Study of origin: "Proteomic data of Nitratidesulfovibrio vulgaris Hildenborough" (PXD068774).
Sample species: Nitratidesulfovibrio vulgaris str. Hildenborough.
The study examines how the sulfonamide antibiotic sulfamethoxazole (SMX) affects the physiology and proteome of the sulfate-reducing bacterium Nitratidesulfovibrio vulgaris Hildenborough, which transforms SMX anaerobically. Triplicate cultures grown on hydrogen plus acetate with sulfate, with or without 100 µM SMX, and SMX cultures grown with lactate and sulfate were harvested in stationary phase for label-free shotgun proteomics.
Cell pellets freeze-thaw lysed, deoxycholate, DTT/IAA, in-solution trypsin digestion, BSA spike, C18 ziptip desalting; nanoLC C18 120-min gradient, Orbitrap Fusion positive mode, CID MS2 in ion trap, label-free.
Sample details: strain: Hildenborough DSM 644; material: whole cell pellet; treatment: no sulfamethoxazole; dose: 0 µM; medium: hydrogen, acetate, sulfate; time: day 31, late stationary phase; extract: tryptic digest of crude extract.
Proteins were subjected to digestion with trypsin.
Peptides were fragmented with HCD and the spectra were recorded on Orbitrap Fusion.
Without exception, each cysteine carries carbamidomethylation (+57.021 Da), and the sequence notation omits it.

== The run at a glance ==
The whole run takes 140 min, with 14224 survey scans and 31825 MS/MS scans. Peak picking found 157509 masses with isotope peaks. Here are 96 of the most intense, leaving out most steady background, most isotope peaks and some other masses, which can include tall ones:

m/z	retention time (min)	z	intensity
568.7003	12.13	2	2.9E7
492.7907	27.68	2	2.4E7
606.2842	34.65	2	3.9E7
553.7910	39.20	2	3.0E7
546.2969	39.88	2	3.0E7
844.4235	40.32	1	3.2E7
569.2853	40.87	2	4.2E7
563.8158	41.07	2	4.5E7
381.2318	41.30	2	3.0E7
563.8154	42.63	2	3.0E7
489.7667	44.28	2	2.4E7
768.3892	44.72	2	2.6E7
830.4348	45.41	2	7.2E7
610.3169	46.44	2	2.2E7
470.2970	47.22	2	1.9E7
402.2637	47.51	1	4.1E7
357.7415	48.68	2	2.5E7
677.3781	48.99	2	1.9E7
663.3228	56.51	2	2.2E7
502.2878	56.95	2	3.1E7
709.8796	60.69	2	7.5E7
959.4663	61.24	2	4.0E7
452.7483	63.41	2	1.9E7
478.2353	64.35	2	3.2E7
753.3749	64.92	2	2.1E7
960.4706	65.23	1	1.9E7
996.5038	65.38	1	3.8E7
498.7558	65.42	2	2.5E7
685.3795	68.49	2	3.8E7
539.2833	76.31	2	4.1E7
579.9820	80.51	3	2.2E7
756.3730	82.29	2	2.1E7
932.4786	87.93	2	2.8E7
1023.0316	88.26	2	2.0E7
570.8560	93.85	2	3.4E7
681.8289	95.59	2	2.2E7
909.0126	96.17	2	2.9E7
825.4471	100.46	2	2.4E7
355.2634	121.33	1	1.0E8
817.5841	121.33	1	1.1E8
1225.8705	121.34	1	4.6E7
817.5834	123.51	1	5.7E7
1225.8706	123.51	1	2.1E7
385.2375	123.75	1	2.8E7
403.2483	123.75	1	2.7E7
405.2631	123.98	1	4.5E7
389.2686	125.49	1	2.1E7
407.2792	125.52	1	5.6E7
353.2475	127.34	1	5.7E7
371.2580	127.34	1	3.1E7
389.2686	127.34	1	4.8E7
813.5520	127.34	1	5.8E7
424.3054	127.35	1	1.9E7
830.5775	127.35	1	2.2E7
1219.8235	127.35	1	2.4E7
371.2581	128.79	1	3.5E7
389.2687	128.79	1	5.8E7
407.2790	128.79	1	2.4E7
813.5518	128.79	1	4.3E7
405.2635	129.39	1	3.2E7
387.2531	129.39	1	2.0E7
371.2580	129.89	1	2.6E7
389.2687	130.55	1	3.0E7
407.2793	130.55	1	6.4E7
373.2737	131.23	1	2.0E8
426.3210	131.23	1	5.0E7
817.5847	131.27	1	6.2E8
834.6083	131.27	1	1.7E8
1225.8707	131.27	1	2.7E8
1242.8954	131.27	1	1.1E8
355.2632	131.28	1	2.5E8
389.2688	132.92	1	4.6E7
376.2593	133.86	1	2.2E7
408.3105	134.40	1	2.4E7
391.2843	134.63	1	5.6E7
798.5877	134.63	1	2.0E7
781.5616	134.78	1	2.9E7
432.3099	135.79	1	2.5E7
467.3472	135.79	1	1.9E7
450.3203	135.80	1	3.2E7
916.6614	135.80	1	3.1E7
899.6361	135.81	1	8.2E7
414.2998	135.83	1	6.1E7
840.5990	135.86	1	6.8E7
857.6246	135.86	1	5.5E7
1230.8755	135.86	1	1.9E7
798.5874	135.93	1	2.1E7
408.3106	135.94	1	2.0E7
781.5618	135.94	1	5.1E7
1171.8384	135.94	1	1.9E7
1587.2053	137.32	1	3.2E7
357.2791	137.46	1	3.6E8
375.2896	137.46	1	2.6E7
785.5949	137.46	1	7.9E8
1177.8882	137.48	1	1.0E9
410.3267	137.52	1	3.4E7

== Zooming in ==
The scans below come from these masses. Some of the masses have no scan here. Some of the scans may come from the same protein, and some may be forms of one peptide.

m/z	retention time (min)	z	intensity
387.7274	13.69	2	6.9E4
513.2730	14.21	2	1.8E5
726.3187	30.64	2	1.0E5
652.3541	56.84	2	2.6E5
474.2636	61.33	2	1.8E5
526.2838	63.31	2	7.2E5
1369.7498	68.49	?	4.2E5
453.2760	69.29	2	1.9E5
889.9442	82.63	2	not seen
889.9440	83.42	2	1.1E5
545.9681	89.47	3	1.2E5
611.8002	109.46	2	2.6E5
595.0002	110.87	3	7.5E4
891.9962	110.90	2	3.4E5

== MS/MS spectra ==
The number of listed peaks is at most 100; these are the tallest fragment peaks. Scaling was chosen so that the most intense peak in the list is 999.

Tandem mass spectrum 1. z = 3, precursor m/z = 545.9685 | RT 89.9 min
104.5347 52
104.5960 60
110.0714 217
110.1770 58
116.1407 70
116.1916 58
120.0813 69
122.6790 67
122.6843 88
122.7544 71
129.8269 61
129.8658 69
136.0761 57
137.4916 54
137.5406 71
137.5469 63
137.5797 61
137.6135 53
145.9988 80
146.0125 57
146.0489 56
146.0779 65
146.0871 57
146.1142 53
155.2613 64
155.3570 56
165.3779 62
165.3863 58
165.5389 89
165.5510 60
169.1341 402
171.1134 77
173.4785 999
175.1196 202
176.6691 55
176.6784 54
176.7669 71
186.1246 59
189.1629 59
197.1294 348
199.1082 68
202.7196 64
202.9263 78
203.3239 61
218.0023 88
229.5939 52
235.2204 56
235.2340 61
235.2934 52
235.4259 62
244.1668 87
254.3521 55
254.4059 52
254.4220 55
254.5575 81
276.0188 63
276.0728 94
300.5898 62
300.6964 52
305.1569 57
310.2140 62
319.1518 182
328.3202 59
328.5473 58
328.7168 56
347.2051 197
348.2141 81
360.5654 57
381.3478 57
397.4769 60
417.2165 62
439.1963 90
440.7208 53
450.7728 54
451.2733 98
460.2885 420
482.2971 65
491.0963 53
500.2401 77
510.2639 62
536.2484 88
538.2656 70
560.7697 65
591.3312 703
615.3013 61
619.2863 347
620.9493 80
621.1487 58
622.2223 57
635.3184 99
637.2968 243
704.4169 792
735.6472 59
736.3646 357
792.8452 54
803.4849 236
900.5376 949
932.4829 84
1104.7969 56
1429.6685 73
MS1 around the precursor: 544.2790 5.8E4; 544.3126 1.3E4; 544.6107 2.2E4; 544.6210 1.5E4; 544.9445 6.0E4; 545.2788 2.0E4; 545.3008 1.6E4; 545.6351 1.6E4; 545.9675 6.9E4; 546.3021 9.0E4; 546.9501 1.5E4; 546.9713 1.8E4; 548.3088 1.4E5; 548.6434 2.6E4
Ranking: {"TPATEHVPVIMLTAR": "99%"}
From: Phosphate regulon transcriptional regulatory protein PhoB (phoB, Q72D47)
Matched peaks: 900.5376 is y8+ | 704.4169 is y6+ | 591.3312 is y5+ | 460.2885 is y4+ | 169.1341 is VP-CO internal | 736.3646 is b7+ | 197.1294 is VP internal | 619.2863 is b6-H2O+ | 637.2968 is b6+ | 803.4849 is y7+ | 110.0714 is imm H | 175.1196 is y1+ | 347.2051 is y3+ | 319.1518 is b6++ | 635.3184 is PATEHV internal | 439.1963 is ATEH internal | 536.2484 is PATEH internal | 932.4829 is b9+ | 171.1134 is a2+ | 500.2401 is b5+ | 199.1082 is b2+ | 417.2165 is b8++ | 310.2140 is PVI internal | 450.7728 is y8++

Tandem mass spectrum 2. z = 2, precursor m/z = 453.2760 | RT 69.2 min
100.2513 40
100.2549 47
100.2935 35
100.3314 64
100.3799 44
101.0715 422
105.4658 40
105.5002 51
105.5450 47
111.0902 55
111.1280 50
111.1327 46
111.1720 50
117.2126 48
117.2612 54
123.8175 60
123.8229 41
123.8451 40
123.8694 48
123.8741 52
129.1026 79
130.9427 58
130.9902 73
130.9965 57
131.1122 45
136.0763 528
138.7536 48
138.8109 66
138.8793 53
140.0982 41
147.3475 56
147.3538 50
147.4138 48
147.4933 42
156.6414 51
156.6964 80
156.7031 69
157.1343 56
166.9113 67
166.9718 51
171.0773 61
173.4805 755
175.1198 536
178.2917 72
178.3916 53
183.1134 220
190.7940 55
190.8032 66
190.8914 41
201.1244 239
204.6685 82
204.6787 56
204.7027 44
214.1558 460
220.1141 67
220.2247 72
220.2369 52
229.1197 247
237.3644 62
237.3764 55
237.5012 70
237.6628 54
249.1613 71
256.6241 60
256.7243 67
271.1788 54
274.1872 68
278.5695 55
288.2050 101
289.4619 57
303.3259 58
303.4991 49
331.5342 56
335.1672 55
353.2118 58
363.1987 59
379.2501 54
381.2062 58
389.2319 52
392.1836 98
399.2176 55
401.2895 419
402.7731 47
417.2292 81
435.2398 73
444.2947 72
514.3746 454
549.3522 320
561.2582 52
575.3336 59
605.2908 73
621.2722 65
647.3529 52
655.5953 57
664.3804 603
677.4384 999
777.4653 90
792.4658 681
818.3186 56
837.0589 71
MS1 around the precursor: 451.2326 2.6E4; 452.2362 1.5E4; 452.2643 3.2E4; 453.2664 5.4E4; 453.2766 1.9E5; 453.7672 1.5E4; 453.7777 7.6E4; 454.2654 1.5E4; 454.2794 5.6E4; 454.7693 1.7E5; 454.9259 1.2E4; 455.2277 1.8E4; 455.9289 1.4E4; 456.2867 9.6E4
Ranking: {"LDYLLLR": "99%"}
From: Uncharacterized protein (DVU_2323, Q729M7)
Matched peaks: 677.4384 is y5+ | 792.4658 is y6+ | 175.1198 is y1+ | 136.0763 is imm Y | 514.3746 is y4+ | 401.2895 is y3+ | 229.1197 is b2+ | 201.1244 is a2+ | 288.2050 is y2+ | 392.1836 is b3+ | 271.1788 is y2-NH3+

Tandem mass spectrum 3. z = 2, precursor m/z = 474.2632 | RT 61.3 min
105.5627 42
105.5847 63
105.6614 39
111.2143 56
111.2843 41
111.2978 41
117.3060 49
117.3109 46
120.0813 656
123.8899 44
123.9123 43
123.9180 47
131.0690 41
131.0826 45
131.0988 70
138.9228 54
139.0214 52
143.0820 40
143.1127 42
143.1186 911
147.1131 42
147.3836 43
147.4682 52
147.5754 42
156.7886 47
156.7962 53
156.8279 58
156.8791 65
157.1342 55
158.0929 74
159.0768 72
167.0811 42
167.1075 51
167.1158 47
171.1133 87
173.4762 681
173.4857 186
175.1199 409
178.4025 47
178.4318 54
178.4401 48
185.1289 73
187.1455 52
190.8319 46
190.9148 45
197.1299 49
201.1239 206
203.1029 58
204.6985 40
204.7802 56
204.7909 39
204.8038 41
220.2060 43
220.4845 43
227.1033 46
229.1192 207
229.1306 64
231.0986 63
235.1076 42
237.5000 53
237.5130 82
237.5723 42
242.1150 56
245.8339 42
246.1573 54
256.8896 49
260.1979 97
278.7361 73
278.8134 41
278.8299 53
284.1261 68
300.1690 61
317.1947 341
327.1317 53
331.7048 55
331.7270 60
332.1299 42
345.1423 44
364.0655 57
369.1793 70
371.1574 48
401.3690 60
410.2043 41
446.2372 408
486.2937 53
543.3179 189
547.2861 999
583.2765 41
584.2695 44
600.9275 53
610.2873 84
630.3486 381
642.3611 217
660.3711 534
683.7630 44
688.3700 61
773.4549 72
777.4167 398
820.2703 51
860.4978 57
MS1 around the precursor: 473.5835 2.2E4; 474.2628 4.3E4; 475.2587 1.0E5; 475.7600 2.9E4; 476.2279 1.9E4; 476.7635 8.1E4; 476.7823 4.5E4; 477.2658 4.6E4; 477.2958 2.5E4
Ranking: {"GIFSGPELK": "99%"}
From: Uncharacterized protein (DVU_2323, Q729M7)
Matched peaks: 143.1186 is a2+ | 120.0813 is imm F | 777.4167 is y7+ | 630.3486 is y6+ | 543.3179 is y5+ | 260.1979 is y2+ | 171.1133 is b2+ | 284.1261 is GPE internal | 300.1690 is b3-H2O+ | 242.1150 is SGP internal | 486.2937 is y4+ | 371.1574 is SGPE internal | 147.1131 is y1+
Probable co-eluting peptide: LDASATSILTEAAR, 3+, precursor 473.59. Ions: 175.1199 is y1+ | 229.1192 is b2+ | 246.1573 is y2+ | 317.1947 is y3+ | 446.2372 is y4+ | 547.2861 is y5+ | 660.3711 is y6+ | 773.4549 is y7+

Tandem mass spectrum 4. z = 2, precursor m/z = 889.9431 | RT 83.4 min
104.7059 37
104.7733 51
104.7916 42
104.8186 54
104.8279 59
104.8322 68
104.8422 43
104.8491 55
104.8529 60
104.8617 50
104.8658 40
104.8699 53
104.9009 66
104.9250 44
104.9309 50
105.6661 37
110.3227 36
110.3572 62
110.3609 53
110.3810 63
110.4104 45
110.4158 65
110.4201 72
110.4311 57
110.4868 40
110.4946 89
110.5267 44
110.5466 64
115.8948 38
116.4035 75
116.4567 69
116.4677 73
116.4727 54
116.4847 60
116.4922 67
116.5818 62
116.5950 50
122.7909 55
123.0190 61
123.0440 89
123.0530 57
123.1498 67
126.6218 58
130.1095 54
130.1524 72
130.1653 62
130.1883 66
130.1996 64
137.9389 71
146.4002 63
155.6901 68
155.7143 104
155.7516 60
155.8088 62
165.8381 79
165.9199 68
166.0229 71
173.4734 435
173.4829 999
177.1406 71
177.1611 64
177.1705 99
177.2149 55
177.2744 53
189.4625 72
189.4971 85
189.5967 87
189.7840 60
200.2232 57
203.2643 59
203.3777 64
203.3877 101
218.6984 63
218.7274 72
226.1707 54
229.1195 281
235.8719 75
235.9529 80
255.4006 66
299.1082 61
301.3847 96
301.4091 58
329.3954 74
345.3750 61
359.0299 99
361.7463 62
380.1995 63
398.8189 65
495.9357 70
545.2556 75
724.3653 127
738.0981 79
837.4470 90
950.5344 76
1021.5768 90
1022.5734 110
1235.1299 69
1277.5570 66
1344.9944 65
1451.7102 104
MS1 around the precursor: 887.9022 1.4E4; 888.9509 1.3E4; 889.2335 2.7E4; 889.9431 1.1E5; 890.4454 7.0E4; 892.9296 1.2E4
Ranking: {"VEVDGEEALLTATEFR": "90%"}
From: Phosphate regulon transcriptional regulatory protein PhoB (phoB, Q72D47)
Matched peaks: 229.1195 is b2+ | 724.3653 is y6+ | 1022.5734 is y9+ M+1 | 1451.7102 is y13+ | 1021.5768 is y9+ | 837.4470 is y7+ | 950.5344 is y8+

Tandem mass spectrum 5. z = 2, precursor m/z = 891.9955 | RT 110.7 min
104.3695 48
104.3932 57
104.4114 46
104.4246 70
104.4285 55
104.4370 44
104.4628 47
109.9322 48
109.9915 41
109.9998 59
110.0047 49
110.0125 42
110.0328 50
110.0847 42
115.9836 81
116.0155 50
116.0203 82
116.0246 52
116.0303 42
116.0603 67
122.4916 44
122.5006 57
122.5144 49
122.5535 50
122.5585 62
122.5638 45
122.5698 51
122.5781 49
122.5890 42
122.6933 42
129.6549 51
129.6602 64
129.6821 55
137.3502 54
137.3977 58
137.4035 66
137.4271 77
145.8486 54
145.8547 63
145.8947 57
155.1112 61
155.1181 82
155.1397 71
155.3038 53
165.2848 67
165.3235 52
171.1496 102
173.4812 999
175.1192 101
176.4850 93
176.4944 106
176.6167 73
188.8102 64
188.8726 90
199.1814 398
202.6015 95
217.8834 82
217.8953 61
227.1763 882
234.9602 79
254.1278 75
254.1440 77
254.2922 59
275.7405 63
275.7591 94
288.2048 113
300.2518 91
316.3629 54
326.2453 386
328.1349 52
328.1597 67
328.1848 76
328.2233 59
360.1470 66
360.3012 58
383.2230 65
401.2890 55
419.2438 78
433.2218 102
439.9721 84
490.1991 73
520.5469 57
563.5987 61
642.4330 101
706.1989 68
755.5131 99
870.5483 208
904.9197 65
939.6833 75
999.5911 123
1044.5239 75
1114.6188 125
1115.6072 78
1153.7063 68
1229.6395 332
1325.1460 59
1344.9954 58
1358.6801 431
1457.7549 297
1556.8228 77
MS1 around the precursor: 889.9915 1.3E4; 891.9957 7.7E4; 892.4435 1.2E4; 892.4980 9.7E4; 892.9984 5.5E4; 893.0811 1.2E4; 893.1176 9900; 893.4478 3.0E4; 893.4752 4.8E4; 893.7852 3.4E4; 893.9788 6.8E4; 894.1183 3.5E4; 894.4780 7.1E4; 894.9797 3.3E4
Ranking: {"ILVVEDDEDILQLLR": "99%"}
From: Phosphate regulon transcriptional regulatory protein PhoB (phoB, Q72D47)
Matched peaks: 227.1763 is b2+ | 1358.6801 is y11+ | 199.1814 is a2+ | 326.2453 is b3+ | 1229.6395 is y10+ | 1457.7549 is y12+ | 870.5483 is y7+ | 1114.6188 is y9+ | 999.5911 is y8+ | 288.2048 is y2+ | 642.4330 is y5+ | 175.1192 is y1+ | 755.5131 is y6+ | 1556.8228 is y13+ | 401.2890 is y3+

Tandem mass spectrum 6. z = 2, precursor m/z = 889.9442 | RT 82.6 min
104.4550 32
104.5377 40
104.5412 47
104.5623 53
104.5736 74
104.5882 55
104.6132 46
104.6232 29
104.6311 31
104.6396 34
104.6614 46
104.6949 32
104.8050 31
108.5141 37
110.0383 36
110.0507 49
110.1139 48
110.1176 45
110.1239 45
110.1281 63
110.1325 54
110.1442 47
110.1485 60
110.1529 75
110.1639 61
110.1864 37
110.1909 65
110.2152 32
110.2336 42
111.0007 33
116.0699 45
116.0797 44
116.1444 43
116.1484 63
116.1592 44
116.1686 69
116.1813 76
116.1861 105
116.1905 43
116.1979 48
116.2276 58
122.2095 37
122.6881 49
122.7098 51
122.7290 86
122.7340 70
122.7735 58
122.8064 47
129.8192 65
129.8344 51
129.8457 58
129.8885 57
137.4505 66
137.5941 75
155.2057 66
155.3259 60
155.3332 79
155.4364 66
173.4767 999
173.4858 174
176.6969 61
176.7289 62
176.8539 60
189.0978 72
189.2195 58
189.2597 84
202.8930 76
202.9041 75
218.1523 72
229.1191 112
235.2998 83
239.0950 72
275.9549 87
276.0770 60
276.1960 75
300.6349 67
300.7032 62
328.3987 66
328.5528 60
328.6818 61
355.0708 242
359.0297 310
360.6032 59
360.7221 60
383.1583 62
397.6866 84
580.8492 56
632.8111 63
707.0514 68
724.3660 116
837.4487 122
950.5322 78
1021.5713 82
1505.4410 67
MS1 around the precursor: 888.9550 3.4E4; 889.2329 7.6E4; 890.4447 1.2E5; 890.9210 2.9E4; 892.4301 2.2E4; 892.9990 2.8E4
The same precursor as scan 4. Recurring here: scan 4's b2+, y6+, y7+, y8+ and y9+.
Ranking: {"VEVDGEEALLTATEFR": "90%"}
From: Phosphate regulon transcriptional regulatory protein PhoB (phoB, Q72D47)
Matched peaks: 837.4487 is y7+ | 724.3660 is y6+ | 229.1191 is b2+ | 1021.5713 is y9+ | 950.5322 is y8+

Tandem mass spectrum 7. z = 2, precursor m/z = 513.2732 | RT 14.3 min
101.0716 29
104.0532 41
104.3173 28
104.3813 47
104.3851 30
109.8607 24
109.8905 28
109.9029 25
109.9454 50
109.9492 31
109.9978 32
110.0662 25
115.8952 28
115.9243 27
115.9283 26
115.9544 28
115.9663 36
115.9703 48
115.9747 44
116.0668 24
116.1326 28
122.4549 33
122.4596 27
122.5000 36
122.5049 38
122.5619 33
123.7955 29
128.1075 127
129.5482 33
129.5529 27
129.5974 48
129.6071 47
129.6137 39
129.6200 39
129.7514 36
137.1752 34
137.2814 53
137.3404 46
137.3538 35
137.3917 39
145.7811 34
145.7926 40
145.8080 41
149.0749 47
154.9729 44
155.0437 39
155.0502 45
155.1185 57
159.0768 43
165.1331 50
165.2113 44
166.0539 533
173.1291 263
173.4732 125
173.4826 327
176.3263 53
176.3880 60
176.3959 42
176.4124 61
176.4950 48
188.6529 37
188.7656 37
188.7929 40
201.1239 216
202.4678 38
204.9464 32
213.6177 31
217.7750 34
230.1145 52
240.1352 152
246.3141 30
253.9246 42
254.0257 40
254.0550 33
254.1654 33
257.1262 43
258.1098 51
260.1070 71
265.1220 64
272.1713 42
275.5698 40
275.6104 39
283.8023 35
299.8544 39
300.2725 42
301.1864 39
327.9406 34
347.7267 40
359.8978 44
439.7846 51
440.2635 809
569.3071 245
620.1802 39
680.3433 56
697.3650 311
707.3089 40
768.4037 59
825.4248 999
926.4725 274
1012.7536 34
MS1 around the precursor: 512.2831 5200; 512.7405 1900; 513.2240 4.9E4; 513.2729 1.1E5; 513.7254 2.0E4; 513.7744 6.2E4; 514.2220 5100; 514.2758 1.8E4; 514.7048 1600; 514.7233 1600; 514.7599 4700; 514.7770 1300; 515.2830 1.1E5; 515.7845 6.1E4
Ranking: {"VTGAQEPAPR": "99%"}
From: Phosphate regulon transcriptional regulatory protein PhoB (phoB, Q72D47)
Matched peaks: 825.4248 is y8+ | 440.2635 is y4+ | 697.3650 is y6+ | 926.4725 is y9+ | 173.1291 is a2+ | 569.3071 is y5+ | 201.1239 is b2+ | 240.1352 is b3-H2O+ | 768.4037 is y7+ | 680.3433 is y6-NH3+ | 230.1145 is TGA internal | 258.1098 is QE internal | 159.0768 is TG internal | 257.1262 is GAQ internal | 272.1713 is y2+ | 101.0716 is imm Q

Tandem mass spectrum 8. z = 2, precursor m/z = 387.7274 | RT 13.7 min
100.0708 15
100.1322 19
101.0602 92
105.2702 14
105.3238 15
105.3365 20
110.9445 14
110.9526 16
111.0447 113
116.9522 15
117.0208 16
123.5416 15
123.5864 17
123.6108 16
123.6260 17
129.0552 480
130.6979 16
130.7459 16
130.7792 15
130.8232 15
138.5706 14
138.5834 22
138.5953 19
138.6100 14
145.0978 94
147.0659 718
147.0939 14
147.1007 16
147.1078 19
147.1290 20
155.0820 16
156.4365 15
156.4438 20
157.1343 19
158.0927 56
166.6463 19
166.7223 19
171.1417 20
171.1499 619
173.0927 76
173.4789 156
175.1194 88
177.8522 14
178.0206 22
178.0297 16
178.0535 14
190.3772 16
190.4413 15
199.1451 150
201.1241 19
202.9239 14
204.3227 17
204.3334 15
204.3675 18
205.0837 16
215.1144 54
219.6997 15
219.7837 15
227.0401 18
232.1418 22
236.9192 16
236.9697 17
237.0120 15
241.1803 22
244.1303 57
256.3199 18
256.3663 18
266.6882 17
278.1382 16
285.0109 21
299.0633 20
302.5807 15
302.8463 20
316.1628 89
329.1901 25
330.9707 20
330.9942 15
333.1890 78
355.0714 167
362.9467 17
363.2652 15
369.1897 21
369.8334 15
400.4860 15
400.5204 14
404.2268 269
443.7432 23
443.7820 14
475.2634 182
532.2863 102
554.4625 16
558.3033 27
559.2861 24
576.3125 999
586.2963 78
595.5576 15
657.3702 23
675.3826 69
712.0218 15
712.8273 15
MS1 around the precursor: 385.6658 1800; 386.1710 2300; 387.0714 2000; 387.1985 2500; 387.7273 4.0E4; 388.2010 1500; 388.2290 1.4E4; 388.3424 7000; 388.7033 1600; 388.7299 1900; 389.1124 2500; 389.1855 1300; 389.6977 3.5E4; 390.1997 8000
Ranking: {"VVTAATGR": "99%"}
From: Phosphate regulon transcriptional regulatory protein PhoB (phoB, Q72D47)
Matched peaks: 576.3125 is y6+ | 171.1499 is a2+ | 404.2268 is y4+ | 475.2634 is y5+ | 199.1451 is b2+ | 145.0978 is TA-CO internal | 316.1628 is y3-NH3+ | 175.1194 is y1+ | 333.1890 is y3+ | 173.0927 is TA internal | 675.3826 is y7+ | 244.1303 is TAA internal | 158.0927 is y1-NH3+ | 215.1144 is y2-NH3+ | 558.3033 is y6-H2O+ | 329.1901 is y7-H2O++ | 559.2861 is y6-NH3+ | 657.3702 is y7-H2O+ | 232.1418 is y2+ | 201.1241 is VT internal | 155.0820 is TA-H2O internal

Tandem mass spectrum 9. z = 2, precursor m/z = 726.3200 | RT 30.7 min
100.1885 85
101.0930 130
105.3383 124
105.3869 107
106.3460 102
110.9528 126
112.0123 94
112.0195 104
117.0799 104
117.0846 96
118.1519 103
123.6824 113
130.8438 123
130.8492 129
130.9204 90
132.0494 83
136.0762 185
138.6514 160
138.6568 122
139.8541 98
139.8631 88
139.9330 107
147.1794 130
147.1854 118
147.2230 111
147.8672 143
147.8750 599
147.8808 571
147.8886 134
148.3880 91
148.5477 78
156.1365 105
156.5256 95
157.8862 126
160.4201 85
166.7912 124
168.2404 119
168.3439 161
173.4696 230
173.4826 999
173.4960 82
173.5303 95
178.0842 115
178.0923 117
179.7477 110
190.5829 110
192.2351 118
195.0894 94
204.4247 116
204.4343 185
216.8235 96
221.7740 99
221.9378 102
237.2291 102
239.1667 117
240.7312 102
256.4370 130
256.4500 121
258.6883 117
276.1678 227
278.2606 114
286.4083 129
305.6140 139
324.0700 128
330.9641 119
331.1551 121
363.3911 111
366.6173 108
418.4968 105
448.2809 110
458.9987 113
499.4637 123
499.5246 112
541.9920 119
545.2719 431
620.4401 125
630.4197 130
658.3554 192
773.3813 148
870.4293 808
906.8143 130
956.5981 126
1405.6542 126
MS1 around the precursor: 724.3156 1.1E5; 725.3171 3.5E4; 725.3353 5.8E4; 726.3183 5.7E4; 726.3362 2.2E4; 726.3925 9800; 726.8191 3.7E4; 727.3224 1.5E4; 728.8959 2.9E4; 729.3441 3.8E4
Ranking: {"YSDDTPDLPGDTR": "90%"}
From: dITP/XTP pyrophosphatase (DVU_3154, Q726F4)
Matched peaks: 870.4293 is y8+ | 545.2719 is y5+ | 276.1678 is y2+ | 658.3554 is y6+ | 136.0762 is imm Y | 773.3813 is y7+

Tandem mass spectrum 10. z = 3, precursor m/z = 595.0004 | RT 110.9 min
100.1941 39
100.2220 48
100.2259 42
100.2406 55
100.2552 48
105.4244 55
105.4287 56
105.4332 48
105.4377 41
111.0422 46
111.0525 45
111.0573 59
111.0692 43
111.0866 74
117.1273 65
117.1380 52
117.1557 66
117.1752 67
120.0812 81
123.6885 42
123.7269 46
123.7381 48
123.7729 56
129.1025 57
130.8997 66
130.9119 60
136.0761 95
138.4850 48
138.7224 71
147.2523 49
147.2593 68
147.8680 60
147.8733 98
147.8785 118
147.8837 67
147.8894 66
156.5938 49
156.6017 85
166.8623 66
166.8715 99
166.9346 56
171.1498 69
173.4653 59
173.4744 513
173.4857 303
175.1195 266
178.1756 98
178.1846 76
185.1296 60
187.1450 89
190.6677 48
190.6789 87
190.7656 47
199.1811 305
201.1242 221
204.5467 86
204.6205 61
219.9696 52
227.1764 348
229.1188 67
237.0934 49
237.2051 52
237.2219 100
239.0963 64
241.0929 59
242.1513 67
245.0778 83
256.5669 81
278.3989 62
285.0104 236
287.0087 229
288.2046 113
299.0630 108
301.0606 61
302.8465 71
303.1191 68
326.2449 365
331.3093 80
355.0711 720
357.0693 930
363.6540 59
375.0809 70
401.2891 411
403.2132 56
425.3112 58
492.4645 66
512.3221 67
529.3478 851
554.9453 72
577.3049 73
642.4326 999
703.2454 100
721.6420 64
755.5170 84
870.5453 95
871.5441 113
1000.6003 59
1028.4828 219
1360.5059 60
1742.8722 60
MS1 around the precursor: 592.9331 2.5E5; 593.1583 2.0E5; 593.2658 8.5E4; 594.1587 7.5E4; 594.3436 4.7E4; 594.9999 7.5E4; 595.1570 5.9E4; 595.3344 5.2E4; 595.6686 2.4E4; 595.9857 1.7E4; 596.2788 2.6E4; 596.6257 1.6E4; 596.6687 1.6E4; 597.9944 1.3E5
The same neutral mass as scan 5, at another charge and at about the same time. Shared peaks include that scan's b2+, b3+, y1+, y2+, y3+, y5+, y6+ and y7+.
Ranking: {"ILVVEDDEDILQLLR": "99%"}
From: Phosphate regulon transcriptional regulatory protein PhoB (phoB, Q72D47)
Matched peaks: 642.4326 is y5+ | 529.3478 is y4+ | 401.2891 is y3+ | 326.2449 is b3+ | 227.1764 is b2+ | 199.1811 is a2+ | 175.1195 is y1+ | 1028.4828 is b9+ | 288.2046 is y2+ | 870.5453 is y7+ | 755.5170 is y6+ | 512.3221 is y4-NH3+ | 425.3112 is b4+

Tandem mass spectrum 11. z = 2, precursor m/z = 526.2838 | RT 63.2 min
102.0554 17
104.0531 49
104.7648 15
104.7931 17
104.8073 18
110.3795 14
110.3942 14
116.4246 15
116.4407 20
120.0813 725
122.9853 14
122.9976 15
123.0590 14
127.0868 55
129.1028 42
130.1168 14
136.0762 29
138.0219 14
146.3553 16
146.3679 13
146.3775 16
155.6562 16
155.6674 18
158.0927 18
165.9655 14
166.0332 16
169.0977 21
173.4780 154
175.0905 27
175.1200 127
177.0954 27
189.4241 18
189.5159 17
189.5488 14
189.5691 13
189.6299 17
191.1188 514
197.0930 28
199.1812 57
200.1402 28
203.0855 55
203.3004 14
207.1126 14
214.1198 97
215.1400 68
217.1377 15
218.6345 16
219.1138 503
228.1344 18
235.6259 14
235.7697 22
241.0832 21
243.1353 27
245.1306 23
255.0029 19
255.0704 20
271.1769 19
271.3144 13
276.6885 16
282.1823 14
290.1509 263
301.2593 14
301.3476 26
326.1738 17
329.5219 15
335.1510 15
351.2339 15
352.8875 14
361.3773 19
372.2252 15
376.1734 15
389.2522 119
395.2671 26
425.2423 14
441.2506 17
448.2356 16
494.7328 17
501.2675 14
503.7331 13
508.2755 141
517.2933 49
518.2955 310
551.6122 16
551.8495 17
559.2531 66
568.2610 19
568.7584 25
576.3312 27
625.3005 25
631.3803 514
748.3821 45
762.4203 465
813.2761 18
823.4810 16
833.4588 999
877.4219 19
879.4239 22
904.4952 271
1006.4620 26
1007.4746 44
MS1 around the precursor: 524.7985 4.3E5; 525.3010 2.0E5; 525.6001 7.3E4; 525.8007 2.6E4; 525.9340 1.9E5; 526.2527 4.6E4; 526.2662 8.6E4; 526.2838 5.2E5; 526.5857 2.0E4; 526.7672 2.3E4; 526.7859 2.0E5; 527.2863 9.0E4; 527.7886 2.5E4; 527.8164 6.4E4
Ranking: {"FAAMIETIR": "99%"}
From: Phosphate regulon transcriptional regulatory protein PhoB (phoB, Q72D47)
Matched peaks: 833.4588 is y7+ | 120.0813 is imm F | 191.1188 is a2+ | 631.3803 is y5+ | 219.1138 is b2+ | 762.4203 is y6+ | 518.2955 is y4+ | 904.4952 is y8+ | 290.1509 is b3+ | 175.1200 is y1+ | 389.2522 is y3+ | 215.1400 is TI internal | 203.0855 is AM internal | 104.0531 is imm M | 243.1353 is IE internal | 175.0905 is AM-CO internal | 245.1306 is MI internal | 271.1769 is y2-NH3+ | 158.0927 is y1-NH3+ | 102.0554 is imm E | 372.2252 is y3-NH3+ | 217.1377 is MI-CO internal | 501.2675 is y4-NH3+

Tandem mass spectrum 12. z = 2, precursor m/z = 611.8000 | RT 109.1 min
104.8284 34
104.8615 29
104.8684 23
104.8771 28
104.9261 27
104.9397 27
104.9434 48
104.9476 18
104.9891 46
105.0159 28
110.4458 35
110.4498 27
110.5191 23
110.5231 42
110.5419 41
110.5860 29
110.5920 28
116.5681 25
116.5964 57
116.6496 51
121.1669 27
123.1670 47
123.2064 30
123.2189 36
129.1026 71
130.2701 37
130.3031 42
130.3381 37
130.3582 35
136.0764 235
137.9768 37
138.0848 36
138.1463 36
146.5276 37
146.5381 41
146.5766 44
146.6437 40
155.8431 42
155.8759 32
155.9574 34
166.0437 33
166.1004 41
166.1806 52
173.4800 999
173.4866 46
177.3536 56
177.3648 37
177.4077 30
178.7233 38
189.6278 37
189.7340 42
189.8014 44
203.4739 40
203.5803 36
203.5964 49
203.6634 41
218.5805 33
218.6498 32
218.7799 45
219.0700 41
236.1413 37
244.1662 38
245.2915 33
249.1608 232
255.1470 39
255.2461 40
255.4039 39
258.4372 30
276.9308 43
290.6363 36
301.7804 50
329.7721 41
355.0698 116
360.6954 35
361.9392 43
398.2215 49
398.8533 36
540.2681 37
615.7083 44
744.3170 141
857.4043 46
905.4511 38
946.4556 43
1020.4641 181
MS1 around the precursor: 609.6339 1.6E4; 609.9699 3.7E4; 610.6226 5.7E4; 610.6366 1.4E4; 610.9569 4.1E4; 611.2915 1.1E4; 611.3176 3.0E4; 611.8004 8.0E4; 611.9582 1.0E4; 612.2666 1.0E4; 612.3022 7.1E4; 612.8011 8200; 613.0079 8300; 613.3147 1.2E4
Ranking: no reliable match

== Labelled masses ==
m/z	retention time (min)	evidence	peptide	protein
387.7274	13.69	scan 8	VVTAATGR	phoB
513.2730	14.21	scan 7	VTGAQEPAPR	phoB
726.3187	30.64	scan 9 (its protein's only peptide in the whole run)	YSDDTPDLPGDTR	DVU_3154 (rests on one peptide)
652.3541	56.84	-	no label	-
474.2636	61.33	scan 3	GIFSGPELK	Uncharacterized protein (Q729M7)
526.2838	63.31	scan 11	FAAMIETIR	phoB
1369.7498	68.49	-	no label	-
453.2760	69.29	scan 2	LDYLLLR	Uncharacterized protein (Q729M7)
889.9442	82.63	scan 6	VEVDGEEALLTATEFR	phoB
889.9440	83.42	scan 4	VEVDGEEALLTATEFR	phoB
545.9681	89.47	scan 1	TPATEHVPVIMLTAR	phoB
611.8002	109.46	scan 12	no label	-
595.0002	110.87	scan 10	ILVVEDDEDILQLLR	phoB
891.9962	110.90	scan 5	ILVVEDDEDILQLLR	phoB

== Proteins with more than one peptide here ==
- Scans 1, 4, 5, 6, 7, 8, 10 and 11: 6 peptides of Phosphate regulon transcriptional regulatory protein PhoB (phoB, Q72D47). These scans cover residues 6-20, 30-37, 72-86, 124-133, 150-165 and 213-221 of its 229 residues.
- Scans 2 and 3: 2 peptides of Uncharacterized protein (DVU_2323, Q729M7). These scans cover residues 47-55 and 73-79 of its 140 residues.